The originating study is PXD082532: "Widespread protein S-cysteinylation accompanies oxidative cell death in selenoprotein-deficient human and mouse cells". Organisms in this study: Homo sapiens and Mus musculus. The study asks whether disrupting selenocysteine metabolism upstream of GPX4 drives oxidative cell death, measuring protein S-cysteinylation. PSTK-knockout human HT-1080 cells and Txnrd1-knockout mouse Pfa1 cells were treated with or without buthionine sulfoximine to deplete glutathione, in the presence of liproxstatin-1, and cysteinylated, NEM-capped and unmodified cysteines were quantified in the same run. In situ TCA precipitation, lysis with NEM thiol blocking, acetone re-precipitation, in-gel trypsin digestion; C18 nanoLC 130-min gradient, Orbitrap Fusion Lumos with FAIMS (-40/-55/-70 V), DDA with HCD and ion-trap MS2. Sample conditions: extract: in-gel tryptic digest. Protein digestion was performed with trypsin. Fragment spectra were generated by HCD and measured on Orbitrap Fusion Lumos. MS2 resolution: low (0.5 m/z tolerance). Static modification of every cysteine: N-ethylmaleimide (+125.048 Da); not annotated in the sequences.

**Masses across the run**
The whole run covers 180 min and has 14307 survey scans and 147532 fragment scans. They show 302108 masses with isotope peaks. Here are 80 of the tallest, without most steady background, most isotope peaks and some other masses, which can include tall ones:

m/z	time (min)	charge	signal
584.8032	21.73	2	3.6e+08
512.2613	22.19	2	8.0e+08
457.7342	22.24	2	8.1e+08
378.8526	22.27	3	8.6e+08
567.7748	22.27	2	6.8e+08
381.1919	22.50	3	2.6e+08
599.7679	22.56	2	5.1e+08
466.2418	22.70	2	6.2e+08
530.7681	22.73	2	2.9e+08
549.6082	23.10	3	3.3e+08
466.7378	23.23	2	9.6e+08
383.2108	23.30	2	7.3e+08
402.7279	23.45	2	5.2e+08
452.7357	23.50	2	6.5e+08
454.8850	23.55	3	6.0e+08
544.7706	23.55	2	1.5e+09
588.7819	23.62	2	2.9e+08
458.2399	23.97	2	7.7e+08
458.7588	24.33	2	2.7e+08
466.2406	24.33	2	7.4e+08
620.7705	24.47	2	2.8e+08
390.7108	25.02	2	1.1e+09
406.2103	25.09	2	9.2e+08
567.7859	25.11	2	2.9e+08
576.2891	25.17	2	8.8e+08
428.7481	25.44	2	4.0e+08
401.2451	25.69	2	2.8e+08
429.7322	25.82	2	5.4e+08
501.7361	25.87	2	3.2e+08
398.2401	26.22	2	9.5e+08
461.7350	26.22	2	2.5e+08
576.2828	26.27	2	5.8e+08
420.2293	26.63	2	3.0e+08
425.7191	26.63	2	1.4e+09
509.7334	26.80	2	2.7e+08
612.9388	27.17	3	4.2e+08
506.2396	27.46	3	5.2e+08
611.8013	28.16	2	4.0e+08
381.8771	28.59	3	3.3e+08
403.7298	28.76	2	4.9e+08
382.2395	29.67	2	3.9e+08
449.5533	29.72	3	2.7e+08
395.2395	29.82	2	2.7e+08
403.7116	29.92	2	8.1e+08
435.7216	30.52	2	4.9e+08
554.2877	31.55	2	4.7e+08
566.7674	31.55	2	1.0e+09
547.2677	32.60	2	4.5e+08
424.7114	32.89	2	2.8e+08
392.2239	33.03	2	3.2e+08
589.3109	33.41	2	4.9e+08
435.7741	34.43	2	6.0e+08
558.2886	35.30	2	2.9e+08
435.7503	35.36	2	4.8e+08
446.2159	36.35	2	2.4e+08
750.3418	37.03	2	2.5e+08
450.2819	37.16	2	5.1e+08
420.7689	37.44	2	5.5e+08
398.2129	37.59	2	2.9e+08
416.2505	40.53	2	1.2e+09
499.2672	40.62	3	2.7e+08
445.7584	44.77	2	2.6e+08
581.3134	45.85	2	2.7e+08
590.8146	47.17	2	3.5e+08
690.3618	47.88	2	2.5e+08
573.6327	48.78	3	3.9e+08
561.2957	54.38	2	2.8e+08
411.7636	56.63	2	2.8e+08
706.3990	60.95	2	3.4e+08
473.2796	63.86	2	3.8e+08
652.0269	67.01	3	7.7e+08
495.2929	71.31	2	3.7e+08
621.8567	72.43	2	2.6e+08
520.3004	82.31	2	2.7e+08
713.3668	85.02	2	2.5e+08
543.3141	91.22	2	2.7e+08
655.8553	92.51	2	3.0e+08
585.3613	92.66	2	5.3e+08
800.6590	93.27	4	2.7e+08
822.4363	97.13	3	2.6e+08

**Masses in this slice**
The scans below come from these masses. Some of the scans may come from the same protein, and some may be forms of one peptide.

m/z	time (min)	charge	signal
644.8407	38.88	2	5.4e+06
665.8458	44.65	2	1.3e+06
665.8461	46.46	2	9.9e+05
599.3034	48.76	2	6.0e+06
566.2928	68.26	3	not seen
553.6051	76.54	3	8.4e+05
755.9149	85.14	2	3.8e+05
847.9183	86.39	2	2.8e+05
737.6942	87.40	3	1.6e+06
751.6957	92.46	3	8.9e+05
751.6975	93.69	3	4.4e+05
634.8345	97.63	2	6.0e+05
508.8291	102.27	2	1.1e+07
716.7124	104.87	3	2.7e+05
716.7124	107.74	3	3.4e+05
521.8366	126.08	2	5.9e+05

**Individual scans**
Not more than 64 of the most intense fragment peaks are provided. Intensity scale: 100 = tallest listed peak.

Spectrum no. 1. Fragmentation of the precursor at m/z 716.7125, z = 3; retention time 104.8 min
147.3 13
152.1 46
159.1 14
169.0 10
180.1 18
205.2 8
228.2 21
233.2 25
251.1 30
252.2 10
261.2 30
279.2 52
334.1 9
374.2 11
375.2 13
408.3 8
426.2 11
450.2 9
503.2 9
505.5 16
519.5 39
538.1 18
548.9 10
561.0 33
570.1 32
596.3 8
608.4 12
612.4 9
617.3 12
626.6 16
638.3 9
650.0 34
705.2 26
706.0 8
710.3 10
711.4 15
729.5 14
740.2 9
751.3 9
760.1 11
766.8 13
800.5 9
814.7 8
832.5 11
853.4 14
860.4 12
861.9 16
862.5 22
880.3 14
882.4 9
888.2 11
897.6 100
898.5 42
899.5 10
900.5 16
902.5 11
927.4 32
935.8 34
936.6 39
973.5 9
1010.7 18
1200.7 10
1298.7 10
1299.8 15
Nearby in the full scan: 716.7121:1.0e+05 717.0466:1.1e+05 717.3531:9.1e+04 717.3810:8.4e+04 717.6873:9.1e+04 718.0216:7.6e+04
Fragment matches:
mz,ion
147.3,y1
374.2,y3
503.2,y4
729.5,y6
800.5,y7
897.6,y8
1010.7,y9
861.9,y16++
935.8,y17++
180.1,b1
279.2,b2
426.2,b3
612.4,b4
900.5,b8
519.5,b9++
570.1,b10++
626.6,b11++
710.3,b13++
766.8,b14++
888.2,b16++
760.1,y15-H2O++
261.2,b2-H2O
408.3,b3-H2O
882.4,b8-H2O
561.0,b10-H2O++
814.7,b15-H2O++
152.1,a1
251.1,a2
159.1,W immonium
898.5,y8 M+1
Leading candidate: (ac)-HVFWGSGSHTLPALLENLK
Probability correct: 0.80

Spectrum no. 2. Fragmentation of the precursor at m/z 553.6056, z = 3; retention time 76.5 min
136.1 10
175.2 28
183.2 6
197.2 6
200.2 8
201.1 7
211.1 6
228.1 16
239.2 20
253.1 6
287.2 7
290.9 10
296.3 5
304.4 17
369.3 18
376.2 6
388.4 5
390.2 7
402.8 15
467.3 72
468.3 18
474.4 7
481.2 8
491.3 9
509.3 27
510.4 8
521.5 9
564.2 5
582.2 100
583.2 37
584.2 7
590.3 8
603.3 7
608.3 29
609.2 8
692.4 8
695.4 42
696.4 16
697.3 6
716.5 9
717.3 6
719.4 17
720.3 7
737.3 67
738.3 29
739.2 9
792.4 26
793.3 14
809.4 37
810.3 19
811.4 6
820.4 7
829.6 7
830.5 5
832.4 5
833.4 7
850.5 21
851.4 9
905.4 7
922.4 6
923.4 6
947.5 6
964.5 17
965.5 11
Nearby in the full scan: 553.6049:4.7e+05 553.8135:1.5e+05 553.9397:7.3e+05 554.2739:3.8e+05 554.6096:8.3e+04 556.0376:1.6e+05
Fragment matches:
mz,ion
175.2,y1
467.3,y3
582.2,y4
695.4,y5
809.4,y6
922.4,y7
509.3,b4
608.3,b5
737.3,b6
369.3,b6++
850.5,b7
964.5,b8
287.2,y2-NH3
564.2,y4-H2O
792.4,y6-NH3
905.4,y7-NH3
239.2,b2-H2O
376.2,b3-H2O
491.3,b4-H2O
590.3,b5-H2O
719.4,b6-H2O
832.4,b7-H2O
947.5,b8-NH3
136.1,Y immonium
468.3,y3 M+1
510.4,b4 M+1
583.2,y4 M+1
609.2,b5 M+1
696.4,y5 M+1
720.3,b6-H2O M+1
738.3,b6 M+1
793.3,y6-NH3 M+1
810.3,y6 M+1
851.4,b7 M+1
965.5,b8 M+1
Leading candidate: (ac)-LTHDVELNLDYER
Probability correct: 0.65

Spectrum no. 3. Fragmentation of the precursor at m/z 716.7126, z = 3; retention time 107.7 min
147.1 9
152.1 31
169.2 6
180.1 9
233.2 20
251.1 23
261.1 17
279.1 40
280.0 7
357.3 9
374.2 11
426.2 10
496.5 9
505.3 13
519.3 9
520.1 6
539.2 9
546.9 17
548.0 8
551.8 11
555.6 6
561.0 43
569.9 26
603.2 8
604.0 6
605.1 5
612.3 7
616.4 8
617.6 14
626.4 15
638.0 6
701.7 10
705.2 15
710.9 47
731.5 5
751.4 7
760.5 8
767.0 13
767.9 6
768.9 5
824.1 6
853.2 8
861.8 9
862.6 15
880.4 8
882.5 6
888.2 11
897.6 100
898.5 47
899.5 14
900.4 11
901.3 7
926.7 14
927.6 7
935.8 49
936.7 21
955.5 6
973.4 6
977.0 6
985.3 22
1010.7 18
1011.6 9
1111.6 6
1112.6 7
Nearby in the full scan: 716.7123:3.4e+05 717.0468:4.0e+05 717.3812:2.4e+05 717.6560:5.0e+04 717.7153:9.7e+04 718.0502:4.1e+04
Fragment matches:
mz,ion
147.1,y1
374.2,y3
616.4,y5
897.6,y8
1010.7,y9
1111.6,y10
861.8,y16++
935.8,y17++
985.3,y18++
180.1,b1
279.1,b2
426.2,b3
612.3,b4
519.3,b9++
569.9,b10++
626.4,b11++
767.0,b14++
888.2,b16++
357.3,y3-NH3
880.4,y8-NH3
731.5,y14-H2O++
926.7,y17-H2O++
261.1,b2-H2O
882.5,b8-H2O
561.0,b10-H2O++
152.1,a1
251.1,a2
898.5,y8 M+1
1011.6,y9 M+1
Leading candidate: (ac)-HVFWGSGSHTLPALLENLK
Probability correct: 0.80

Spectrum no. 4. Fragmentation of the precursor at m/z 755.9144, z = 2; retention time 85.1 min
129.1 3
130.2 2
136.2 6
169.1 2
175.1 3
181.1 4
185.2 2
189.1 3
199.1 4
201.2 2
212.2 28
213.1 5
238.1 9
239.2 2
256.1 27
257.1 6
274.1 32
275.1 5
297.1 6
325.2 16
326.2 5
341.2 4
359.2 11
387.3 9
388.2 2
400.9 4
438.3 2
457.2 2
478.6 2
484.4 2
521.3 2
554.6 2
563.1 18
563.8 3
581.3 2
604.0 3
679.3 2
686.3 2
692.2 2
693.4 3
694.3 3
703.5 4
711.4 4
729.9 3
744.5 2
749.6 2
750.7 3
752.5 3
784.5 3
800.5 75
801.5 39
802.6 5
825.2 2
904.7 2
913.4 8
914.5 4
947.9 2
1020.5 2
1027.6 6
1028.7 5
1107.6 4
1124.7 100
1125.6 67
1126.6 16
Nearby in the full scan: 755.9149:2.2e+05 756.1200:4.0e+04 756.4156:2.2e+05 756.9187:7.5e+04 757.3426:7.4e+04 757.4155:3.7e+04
Fragment matches:
mz,ion
175.1,y1
703.5,y6
800.5,y7
400.9,y7++
913.4,y8
1027.6,y9
1124.7,y10
563.1,y10++
274.1,b3
387.3,b4
484.4,b5
711.4,b7
686.3,y6-NH3
1107.6,y10-NH3
199.1,b2-H2O
256.1,b3-H2O
581.3,b6-NH3
693.4,b7-H2O
189.1,a2
359.2,a4
388.2,b4 M+1
801.5,y7 M+1
914.5,y8 M+1
1125.6,y10 M+1
Leading candidate: (ac)-SSGLPNIPVQTISR
Probability correct: 0.80

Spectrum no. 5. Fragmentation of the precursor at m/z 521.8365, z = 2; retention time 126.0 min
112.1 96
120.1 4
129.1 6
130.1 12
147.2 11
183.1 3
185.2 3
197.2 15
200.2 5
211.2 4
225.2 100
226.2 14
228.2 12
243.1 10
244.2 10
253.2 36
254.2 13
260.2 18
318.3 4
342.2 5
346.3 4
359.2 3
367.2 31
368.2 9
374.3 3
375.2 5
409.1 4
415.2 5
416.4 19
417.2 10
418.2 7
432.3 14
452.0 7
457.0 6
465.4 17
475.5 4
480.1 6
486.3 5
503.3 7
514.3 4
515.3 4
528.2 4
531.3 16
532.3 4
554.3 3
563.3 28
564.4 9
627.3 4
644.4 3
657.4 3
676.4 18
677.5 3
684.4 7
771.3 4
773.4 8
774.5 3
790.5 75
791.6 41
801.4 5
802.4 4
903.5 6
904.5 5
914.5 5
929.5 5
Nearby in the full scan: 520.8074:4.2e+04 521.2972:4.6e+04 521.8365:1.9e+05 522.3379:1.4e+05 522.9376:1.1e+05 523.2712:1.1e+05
Fragment matches:
mz,ion
147.2,y1
260.2,y2
359.2,y3
416.4,y4
563.3,y5
676.4,y6
790.5,y7
903.5,y8
253.2,b2
367.2,b3
627.3,b5
684.4,b6
129.1,y1-H2O
130.1,y1-NH3
243.1,y2-NH3
342.2,y3-NH3
773.4,y7-NH3
112.1,a1
225.2,a2
120.1,F immonium
368.2,b3 M+1
564.4,y5 M+1
677.5,y6 M+1
774.5,y7-NH3 M+1
791.6,y7 M+1
Leading candidate: (+26)-ILNIFGVIK
Probability correct: 0.85

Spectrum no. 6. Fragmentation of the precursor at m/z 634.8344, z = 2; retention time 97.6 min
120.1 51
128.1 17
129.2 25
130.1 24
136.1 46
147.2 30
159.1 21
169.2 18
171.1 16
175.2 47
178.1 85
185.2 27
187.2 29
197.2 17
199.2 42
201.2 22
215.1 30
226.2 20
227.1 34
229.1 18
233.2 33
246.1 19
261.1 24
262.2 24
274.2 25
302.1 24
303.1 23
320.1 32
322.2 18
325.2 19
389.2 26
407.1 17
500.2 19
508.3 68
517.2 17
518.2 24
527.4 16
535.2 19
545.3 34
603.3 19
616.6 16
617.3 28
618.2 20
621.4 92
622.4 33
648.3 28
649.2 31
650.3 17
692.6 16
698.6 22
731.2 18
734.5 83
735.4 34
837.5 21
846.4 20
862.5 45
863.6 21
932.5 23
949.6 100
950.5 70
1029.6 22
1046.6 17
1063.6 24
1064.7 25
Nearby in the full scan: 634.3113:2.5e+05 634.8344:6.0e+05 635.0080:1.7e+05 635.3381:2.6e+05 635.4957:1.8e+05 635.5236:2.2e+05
Fragment matches:
mz,ion
175.2,y1
274.2,y2
508.3,y4
621.4,y5
734.5,y6
862.5,y7
949.6,y8
1063.6,y9
320.1,b2
407.1,b3
535.2,b4
648.3,b5
603.3,y5-H2O
932.5,y8-NH3
302.1,b2-H2O
389.2,b3-H2O
517.2,b4-H2O
518.2,b4-NH3
178.1,a1
120.1,F immonium
136.1,Y immonium
622.4,y5 M+1
735.4,y6 M+1
863.6,y7 M+1
950.5,y8 M+1
Leading candidate: (ac)-YNSQLLSFVR
Probability correct: 0.85

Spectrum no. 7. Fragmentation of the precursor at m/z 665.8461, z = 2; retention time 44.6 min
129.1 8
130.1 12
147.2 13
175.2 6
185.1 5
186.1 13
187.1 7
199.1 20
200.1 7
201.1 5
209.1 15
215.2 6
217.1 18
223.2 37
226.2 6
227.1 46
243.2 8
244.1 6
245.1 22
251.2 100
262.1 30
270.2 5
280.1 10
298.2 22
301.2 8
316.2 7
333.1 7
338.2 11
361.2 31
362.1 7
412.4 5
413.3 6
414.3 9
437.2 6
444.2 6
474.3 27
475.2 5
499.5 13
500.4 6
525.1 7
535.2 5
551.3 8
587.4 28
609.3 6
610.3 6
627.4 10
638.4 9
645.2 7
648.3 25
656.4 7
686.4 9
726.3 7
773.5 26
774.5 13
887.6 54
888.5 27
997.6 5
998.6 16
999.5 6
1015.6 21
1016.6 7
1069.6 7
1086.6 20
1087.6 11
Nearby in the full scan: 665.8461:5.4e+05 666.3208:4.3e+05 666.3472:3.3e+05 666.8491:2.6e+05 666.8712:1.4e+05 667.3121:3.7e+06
Fragment matches:
mz,ion
147.2,y1
262.1,y2
361.2,y3
474.3,y4
587.4,y5
686.4,y6
773.5,y7
887.6,y8
1015.6,y9
1086.6,y10
245.1,b2
316.2,b3
444.2,b4
645.2,b6
129.1,y1-H2O
997.6,y9-H2O
998.6,y9-NH3
499.5,y9-H2O++
227.1,b2-H2O
298.2,b3-H2O
627.4,b6-H2O
726.3,b7-H2O
217.1,a2
130.1,a1 or y1-NH3
362.1,y3 M+1
475.2,y4 M+1
774.5,y7 M+1
888.5,y8 M+1
999.5,y9-NH3 M+1
1016.6,y9 M+1
1087.6,y10 M+1
Leading candidate: (ac)-DSAQNSVIIVDK
Probability correct: 0.85

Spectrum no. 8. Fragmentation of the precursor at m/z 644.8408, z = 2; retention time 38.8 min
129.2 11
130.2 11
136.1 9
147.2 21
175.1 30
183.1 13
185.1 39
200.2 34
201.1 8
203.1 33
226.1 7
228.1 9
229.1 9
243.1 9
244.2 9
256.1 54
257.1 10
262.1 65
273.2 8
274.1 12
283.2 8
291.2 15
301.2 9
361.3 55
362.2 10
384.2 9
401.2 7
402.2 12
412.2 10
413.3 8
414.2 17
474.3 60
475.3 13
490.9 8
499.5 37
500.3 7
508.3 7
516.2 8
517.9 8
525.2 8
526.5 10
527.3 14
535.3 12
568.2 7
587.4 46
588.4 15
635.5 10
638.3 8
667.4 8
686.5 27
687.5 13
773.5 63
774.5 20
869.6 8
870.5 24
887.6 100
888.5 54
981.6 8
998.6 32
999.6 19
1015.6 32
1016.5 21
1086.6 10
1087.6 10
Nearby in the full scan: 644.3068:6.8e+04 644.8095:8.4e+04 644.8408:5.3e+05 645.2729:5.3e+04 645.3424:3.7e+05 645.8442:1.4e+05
Compared with scan 7, this peptide measures about 42.01 Da lighter. Shared peaks include scan 7's y3, y4, y5, y6, y7, y8, y9 and y10. Moved by the same mass: that scan's b2 to 203.1, b3 to 274.1, b4 to 402.2.
Fragment matches:
mz,ion
147.2,y1
262.1,y2
361.3,y3
474.3,y4
587.4,y5
686.5,y6
773.5,y7
887.6,y8
1015.6,y9
508.3,y9++
1086.6,y10
203.1,b2
274.1,b3
402.2,b4
516.2,b5
129.2,y1-H2O
130.2,y1-NH3
869.6,y8-H2O
870.5,y8-NH3
998.6,y9-NH3
185.1,b2-H2O
256.1,b3-H2O
384.2,b4-H2O
175.1,a2
362.2,y3 M+1
475.3,y4 M+1
588.4,y5 M+1
687.5,y6 M+1
774.5,y7 M+1
888.5,y8 M+1
999.6,y9-NH3 M+1
1016.5,y9 M+1
Leading candidate: DSAQNSVIIVDK
Probability correct: 0.99

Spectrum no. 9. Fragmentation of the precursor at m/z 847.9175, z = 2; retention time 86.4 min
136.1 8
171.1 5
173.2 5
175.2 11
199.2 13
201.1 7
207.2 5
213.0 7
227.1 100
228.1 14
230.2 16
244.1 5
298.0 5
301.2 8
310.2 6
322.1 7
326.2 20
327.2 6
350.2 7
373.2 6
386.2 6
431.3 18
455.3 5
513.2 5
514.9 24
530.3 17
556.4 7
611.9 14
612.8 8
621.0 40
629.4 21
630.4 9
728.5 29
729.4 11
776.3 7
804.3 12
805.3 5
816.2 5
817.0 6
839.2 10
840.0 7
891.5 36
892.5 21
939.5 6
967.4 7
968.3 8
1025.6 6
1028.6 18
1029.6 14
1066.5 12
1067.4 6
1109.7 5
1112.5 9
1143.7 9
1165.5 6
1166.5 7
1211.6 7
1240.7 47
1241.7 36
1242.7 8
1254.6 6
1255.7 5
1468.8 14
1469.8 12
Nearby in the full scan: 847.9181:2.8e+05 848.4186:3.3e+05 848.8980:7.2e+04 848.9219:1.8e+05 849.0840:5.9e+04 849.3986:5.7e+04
Fragment matches: none made
Leading candidate: unknown

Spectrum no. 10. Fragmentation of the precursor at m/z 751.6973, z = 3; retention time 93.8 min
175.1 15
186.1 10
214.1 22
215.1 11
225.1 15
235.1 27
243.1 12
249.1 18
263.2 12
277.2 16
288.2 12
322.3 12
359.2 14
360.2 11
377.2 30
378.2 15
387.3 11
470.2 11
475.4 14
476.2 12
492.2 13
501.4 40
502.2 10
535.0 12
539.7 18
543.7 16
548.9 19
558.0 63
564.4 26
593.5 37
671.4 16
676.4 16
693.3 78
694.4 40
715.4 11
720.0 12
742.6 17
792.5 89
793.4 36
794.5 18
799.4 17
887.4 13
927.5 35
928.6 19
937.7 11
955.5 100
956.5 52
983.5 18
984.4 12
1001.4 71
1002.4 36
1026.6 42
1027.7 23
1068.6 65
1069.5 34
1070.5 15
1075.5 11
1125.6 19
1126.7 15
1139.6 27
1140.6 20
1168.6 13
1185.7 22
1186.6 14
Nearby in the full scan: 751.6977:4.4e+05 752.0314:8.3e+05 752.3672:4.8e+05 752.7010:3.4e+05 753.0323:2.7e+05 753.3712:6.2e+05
Fragment matches:
mz,ion
175.1,y1
564.4,y4
693.3,y5
792.5,y6
955.5,y7
1068.6,y8
535.0,y8++
1139.6,y9
243.1,b2
387.3,b4
887.4,b8
1001.4,b9
501.4,b9++
558.0,b10++
1185.7,b11
593.5,b11++
676.4,y5-NH3
225.1,b2-H2O
983.5,b9-H2O
492.2,b9-H2O++
548.9,b10-H2O++
359.2,a4
322.3,y2 or b6++
694.4,y5 M+1
793.4,y6 M+1
956.5,y7 M+1
984.4,b9-H2O M+1
1002.4,b9 M+1
1069.5,y8 M+1
1140.6,y9 M+1
1186.6,b11 M+1
Leading candidate: (ac)-EAGSQKDENLALYVENQFR
Probability correct: 0.60

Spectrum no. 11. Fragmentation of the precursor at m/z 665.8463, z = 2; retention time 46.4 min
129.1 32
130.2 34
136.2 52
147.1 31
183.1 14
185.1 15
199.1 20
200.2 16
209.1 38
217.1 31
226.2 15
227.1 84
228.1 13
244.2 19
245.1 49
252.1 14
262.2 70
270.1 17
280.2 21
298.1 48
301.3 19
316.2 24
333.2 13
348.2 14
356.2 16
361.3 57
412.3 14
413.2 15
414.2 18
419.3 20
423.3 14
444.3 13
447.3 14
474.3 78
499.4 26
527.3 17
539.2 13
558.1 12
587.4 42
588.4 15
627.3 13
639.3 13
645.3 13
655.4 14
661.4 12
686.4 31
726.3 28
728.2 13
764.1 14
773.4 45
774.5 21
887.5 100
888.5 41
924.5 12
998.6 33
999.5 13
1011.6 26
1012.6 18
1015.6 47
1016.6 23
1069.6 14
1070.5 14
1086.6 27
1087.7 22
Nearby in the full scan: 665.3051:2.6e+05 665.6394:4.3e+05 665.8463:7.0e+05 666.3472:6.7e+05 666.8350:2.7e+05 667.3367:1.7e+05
The same precursor as scan 7, but 2 min later. Recurring here: that scan's y3, y4, y5, y6, y7, y8, y9 and y10.
Fragment matches:
mz,ion
147.1,y1
262.2,y2
361.3,y3
474.3,y4
587.4,y5
686.4,y6
773.4,y7
887.5,y8
1015.6,y9
1086.6,y10
245.1,b2
316.2,b3
558.1,b5
645.3,b6
1069.6,b10
129.1,y1-H2O
244.2,y2-H2O
227.1,b2-H2O
298.1,b3-H2O
627.3,b6-H2O
726.3,b7-H2O
130.2,a1
217.1,a2
444.3,b4 or y8++
588.4,y5 M+1
774.5,y7 M+1
888.5,y8 M+1
1016.6,y9 M+1
1087.7,y10 M+1
Leading candidate: (ac)-DSAQNSVIIVDK
Probability correct: 0.85

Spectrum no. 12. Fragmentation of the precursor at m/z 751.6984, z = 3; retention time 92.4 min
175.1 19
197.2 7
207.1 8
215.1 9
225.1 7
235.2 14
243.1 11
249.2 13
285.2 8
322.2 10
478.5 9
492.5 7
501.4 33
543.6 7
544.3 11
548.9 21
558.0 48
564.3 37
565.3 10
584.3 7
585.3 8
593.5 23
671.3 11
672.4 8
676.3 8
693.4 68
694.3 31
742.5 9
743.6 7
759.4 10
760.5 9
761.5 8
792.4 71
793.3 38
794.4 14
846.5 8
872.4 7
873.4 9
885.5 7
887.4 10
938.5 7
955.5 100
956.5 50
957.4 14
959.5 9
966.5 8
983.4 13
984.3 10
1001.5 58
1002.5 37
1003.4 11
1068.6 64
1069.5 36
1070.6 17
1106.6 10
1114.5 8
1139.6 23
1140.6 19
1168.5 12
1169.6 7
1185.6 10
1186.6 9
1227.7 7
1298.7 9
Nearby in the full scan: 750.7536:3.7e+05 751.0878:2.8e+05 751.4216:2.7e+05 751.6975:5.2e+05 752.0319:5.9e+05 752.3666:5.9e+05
Fragment matches:
mz,ion
175.1,y1
322.2,y2
564.3,y4
693.4,y5
792.4,y6
955.5,y7
478.5,y7++
1068.6,y8
1139.6,y9
671.3,y17+++
243.1,b2
887.4,b8
1001.5,b9
501.4,b9++
1114.5,b10
558.0,b10++
1185.6,b11
593.5,b11++
1298.7,b12
966.5,b17++
676.3,y5-NH3
938.5,y7-NH3
225.1,b2-H2O
983.4,b9-H2O
548.9,b10-H2O++
1168.5,b11-NH3
584.3,b11-H2O++
215.1,a2
565.3,y4 M+1
694.3,y5 M+1
793.3,y6 M+1
956.5,y7 M+1
984.3,b9-H2O M+1
1002.5,b9 M+1
1069.5,y8 M+1
1140.6,y9 M+1
1169.6,b11-NH3 M+1
1186.6,b11 M+1
Leading candidate: (ac)-EAGSQKDENLALYVENQFR
Probability correct: 0.40

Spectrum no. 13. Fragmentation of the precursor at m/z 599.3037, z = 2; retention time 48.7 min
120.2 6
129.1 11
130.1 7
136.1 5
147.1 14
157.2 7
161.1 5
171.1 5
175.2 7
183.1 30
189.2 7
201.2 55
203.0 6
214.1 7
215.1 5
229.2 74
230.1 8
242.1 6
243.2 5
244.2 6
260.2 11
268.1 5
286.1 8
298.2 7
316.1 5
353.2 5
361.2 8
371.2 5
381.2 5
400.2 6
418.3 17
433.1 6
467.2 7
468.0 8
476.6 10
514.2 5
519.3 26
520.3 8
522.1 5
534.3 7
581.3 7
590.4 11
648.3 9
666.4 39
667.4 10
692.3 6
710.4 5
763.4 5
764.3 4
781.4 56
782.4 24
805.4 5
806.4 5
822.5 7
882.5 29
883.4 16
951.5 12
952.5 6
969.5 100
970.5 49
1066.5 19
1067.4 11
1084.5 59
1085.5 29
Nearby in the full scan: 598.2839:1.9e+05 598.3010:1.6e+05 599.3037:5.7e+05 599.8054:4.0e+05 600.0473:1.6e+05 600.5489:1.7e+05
Fragment matches:
mz,ion
147.1,y1
260.2,y2
361.2,y3
418.3,y4
519.3,y5
666.4,y6
781.4,y7
882.5,y8
969.5,y9
1084.5,y10
229.2,b2
316.1,b3
129.1,y1-H2O
242.1,y2-H2O
648.3,y6-H2O
763.4,y7-H2O
951.5,y9-H2O
1066.5,y10-H2O
298.2,b3-H2O
514.2,b5-H2O
201.2,a2
590.4,p-H2O++
120.2,F immonium
520.3,y5 M+1
667.4,y6 M+1
782.4,y7 M+1
883.4,y8 M+1
970.5,y9 M+1
1067.4,y10-H2O M+1
1085.5,y10 M+1
Leading candidate: LDSTDFTGTIK
Probability correct: 0.99

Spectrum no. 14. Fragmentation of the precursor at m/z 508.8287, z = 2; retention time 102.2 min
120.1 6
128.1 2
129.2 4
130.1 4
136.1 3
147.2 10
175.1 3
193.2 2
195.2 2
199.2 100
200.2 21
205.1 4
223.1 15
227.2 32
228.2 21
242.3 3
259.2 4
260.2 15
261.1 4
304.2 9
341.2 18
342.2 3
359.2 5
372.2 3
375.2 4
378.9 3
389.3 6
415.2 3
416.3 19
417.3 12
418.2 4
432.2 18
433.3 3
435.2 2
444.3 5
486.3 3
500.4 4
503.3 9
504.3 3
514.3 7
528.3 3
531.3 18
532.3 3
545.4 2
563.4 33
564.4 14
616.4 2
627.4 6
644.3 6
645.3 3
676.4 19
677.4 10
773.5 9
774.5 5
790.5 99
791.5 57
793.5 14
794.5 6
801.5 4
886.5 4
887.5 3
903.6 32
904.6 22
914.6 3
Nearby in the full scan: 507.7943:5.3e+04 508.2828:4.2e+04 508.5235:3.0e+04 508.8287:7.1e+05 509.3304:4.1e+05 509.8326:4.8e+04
Against scan 5, this peptide measures about 26.02 Da lighter. The peaks in common include that scan's y1, y2, y3, y4, y5, y6, y7 and y8. Moved by the same mass: that scan's b2 to 227.2, b3 to 341.2.
Fragment matches:
mz,ion
147.2,y1
260.2,y2
359.2,y3
416.3,y4
563.4,y5
676.4,y6
790.5,y7
903.6,y8
227.2,b2
341.2,b3
129.2,y1-H2O
242.3,y2-H2O
545.4,y5-H2O
773.5,y7-NH3
886.5,y8-NH3
199.2,a2
120.1,F immonium
564.4,y5 M+1
677.4,y6 M+1
774.5,y7-NH3 M+1
791.5,y7 M+1
904.6,y8 M+1
Leading candidate: ILNIFGVIK
Probability correct: 0.99

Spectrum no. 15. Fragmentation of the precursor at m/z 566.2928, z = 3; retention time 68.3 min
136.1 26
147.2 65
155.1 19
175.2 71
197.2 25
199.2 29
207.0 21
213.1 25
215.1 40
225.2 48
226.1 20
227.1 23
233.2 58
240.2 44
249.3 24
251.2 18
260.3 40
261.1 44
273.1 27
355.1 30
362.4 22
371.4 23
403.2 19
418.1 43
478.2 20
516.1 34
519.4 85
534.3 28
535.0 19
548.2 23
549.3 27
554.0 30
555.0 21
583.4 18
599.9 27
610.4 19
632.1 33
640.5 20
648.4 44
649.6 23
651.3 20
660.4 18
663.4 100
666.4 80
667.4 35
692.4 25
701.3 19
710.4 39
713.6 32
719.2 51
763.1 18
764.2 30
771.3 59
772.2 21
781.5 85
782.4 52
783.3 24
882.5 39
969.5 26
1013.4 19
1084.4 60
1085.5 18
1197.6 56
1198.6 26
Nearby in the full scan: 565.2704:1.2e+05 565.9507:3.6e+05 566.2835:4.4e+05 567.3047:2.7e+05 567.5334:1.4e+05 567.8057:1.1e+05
Compared with scan 13, this peptide measures about 499.26 Da heavier. Recurring here: scan 13's y1, y2, y5, y6, y7, y8, y9 and y10.
Fragment matches:
mz,ion
147.2,y1
260.3,y2
519.4,y5
666.4,y6
781.5,y7
882.5,y8
969.5,y9
1084.4,y10
1197.6,y11
663.4,y12++
771.3,y14++
516.1,b9++
640.5,b11++
719.2,b13++
215.1,a2
710.4,b6-H2O or b13-H2O++
667.4,y6 M+1
782.4,y7 M+1
1085.5,y10 M+1
1198.6,y11 M+1
Leading candidate: (ac)-LSEKLDSTDFTGTIK
Probability correct: 0.90

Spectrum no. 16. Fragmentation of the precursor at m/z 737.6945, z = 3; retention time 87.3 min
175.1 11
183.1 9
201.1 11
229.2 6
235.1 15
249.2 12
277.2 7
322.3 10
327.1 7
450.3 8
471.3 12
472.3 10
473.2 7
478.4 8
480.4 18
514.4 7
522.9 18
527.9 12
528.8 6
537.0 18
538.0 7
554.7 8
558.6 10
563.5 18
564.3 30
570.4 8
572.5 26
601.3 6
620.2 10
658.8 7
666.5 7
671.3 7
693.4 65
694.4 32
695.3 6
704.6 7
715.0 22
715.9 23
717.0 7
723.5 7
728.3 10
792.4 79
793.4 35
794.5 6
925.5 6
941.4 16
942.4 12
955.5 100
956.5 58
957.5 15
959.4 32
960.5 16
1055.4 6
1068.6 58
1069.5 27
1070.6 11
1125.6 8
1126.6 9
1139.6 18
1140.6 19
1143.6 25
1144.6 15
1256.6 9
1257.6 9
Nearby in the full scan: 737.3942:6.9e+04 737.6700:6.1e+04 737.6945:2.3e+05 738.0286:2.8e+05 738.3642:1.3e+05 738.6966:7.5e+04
Fragment matches:
mz,ion
175.1,y1
322.3,y2
450.3,y3
564.3,y4
693.4,y5
792.4,y6
955.5,y7
478.4,y7++
1068.6,y8
1139.6,y9
570.4,y9++
671.3,y17+++
201.1,b2
601.3,b6
959.4,b9
480.4,b9++
537.0,b10++
1143.6,b11
572.5,b11++
1256.6,b12
183.1,b2-H2O
327.1,b4-H2O
941.4,b9-H2O
471.3,b9-H2O++
1055.4,b10-NH3
527.9,b10-H2O++
1125.6,b11-H2O
1126.6,b11-NH3
563.5,b11-H2O++
694.4,y5 M+1
793.4,y6 M+1
956.5,y7 M+1
960.5,b9 M+1
1069.5,y8 M+1
1144.6,b11 M+1
Leading candidate: EAGSQKDENLALYVENQFR
Probability correct: 0.99

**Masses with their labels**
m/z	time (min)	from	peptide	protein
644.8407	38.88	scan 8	DSAQNSVIIVDK	TFRC
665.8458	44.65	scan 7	(ac)-DSAQNSVIIVDK	TFRC
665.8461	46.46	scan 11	(ac)-DSAQNSVIIVDK	TFRC
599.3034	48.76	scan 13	LDSTDFTGTIK	TFRC
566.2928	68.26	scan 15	(ac)-LSEKLDSTDFTGTIK	TFRC
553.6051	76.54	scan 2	(ac)-LTHDVELNLDYER (uncertain)	TFRC, if the peptide is right
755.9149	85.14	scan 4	(ac)-SSGLPNIPVQTISR (uncertain)	TFRC, if the peptide is right
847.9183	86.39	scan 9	unknown	-
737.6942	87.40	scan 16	EAGSQKDENLALYVENQFR	TFRC
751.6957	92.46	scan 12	(ac)-EAGSQKDENLALYVENQFR (only a guess)	TFRC, if the peptide is right
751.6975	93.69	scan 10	(ac)-EAGSQKDENLALYVENQFR (uncertain)	TFRC, if the peptide is right
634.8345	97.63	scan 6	(ac)-YNSQLLSFVR	TFRC
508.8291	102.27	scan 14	ILNIFGVIK	TFRC
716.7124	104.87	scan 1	(ac)-HVFWGSGSHTLPALLENLK (uncertain)	TFRC, if the peptide is right
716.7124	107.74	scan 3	(ac)-HVFWGSGSHTLPALLENLK (uncertain)	TFRC, if the peptide is right
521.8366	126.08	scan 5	(+26)-ILNIFGVIK	TFRC

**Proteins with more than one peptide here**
- Scans 5, 6, 7, 8, 11, 13, 14, 15 and 16: 6 peptides of Transferrin receptor protein 1 (TFRC, P02786, Homo sapiens). These scans cover residues 131-145, 156-174, 194-205, 386-394 and 614-623 of its 760 residues. Scans 1, 2, 3, 4, 10 and 12 may belong here too.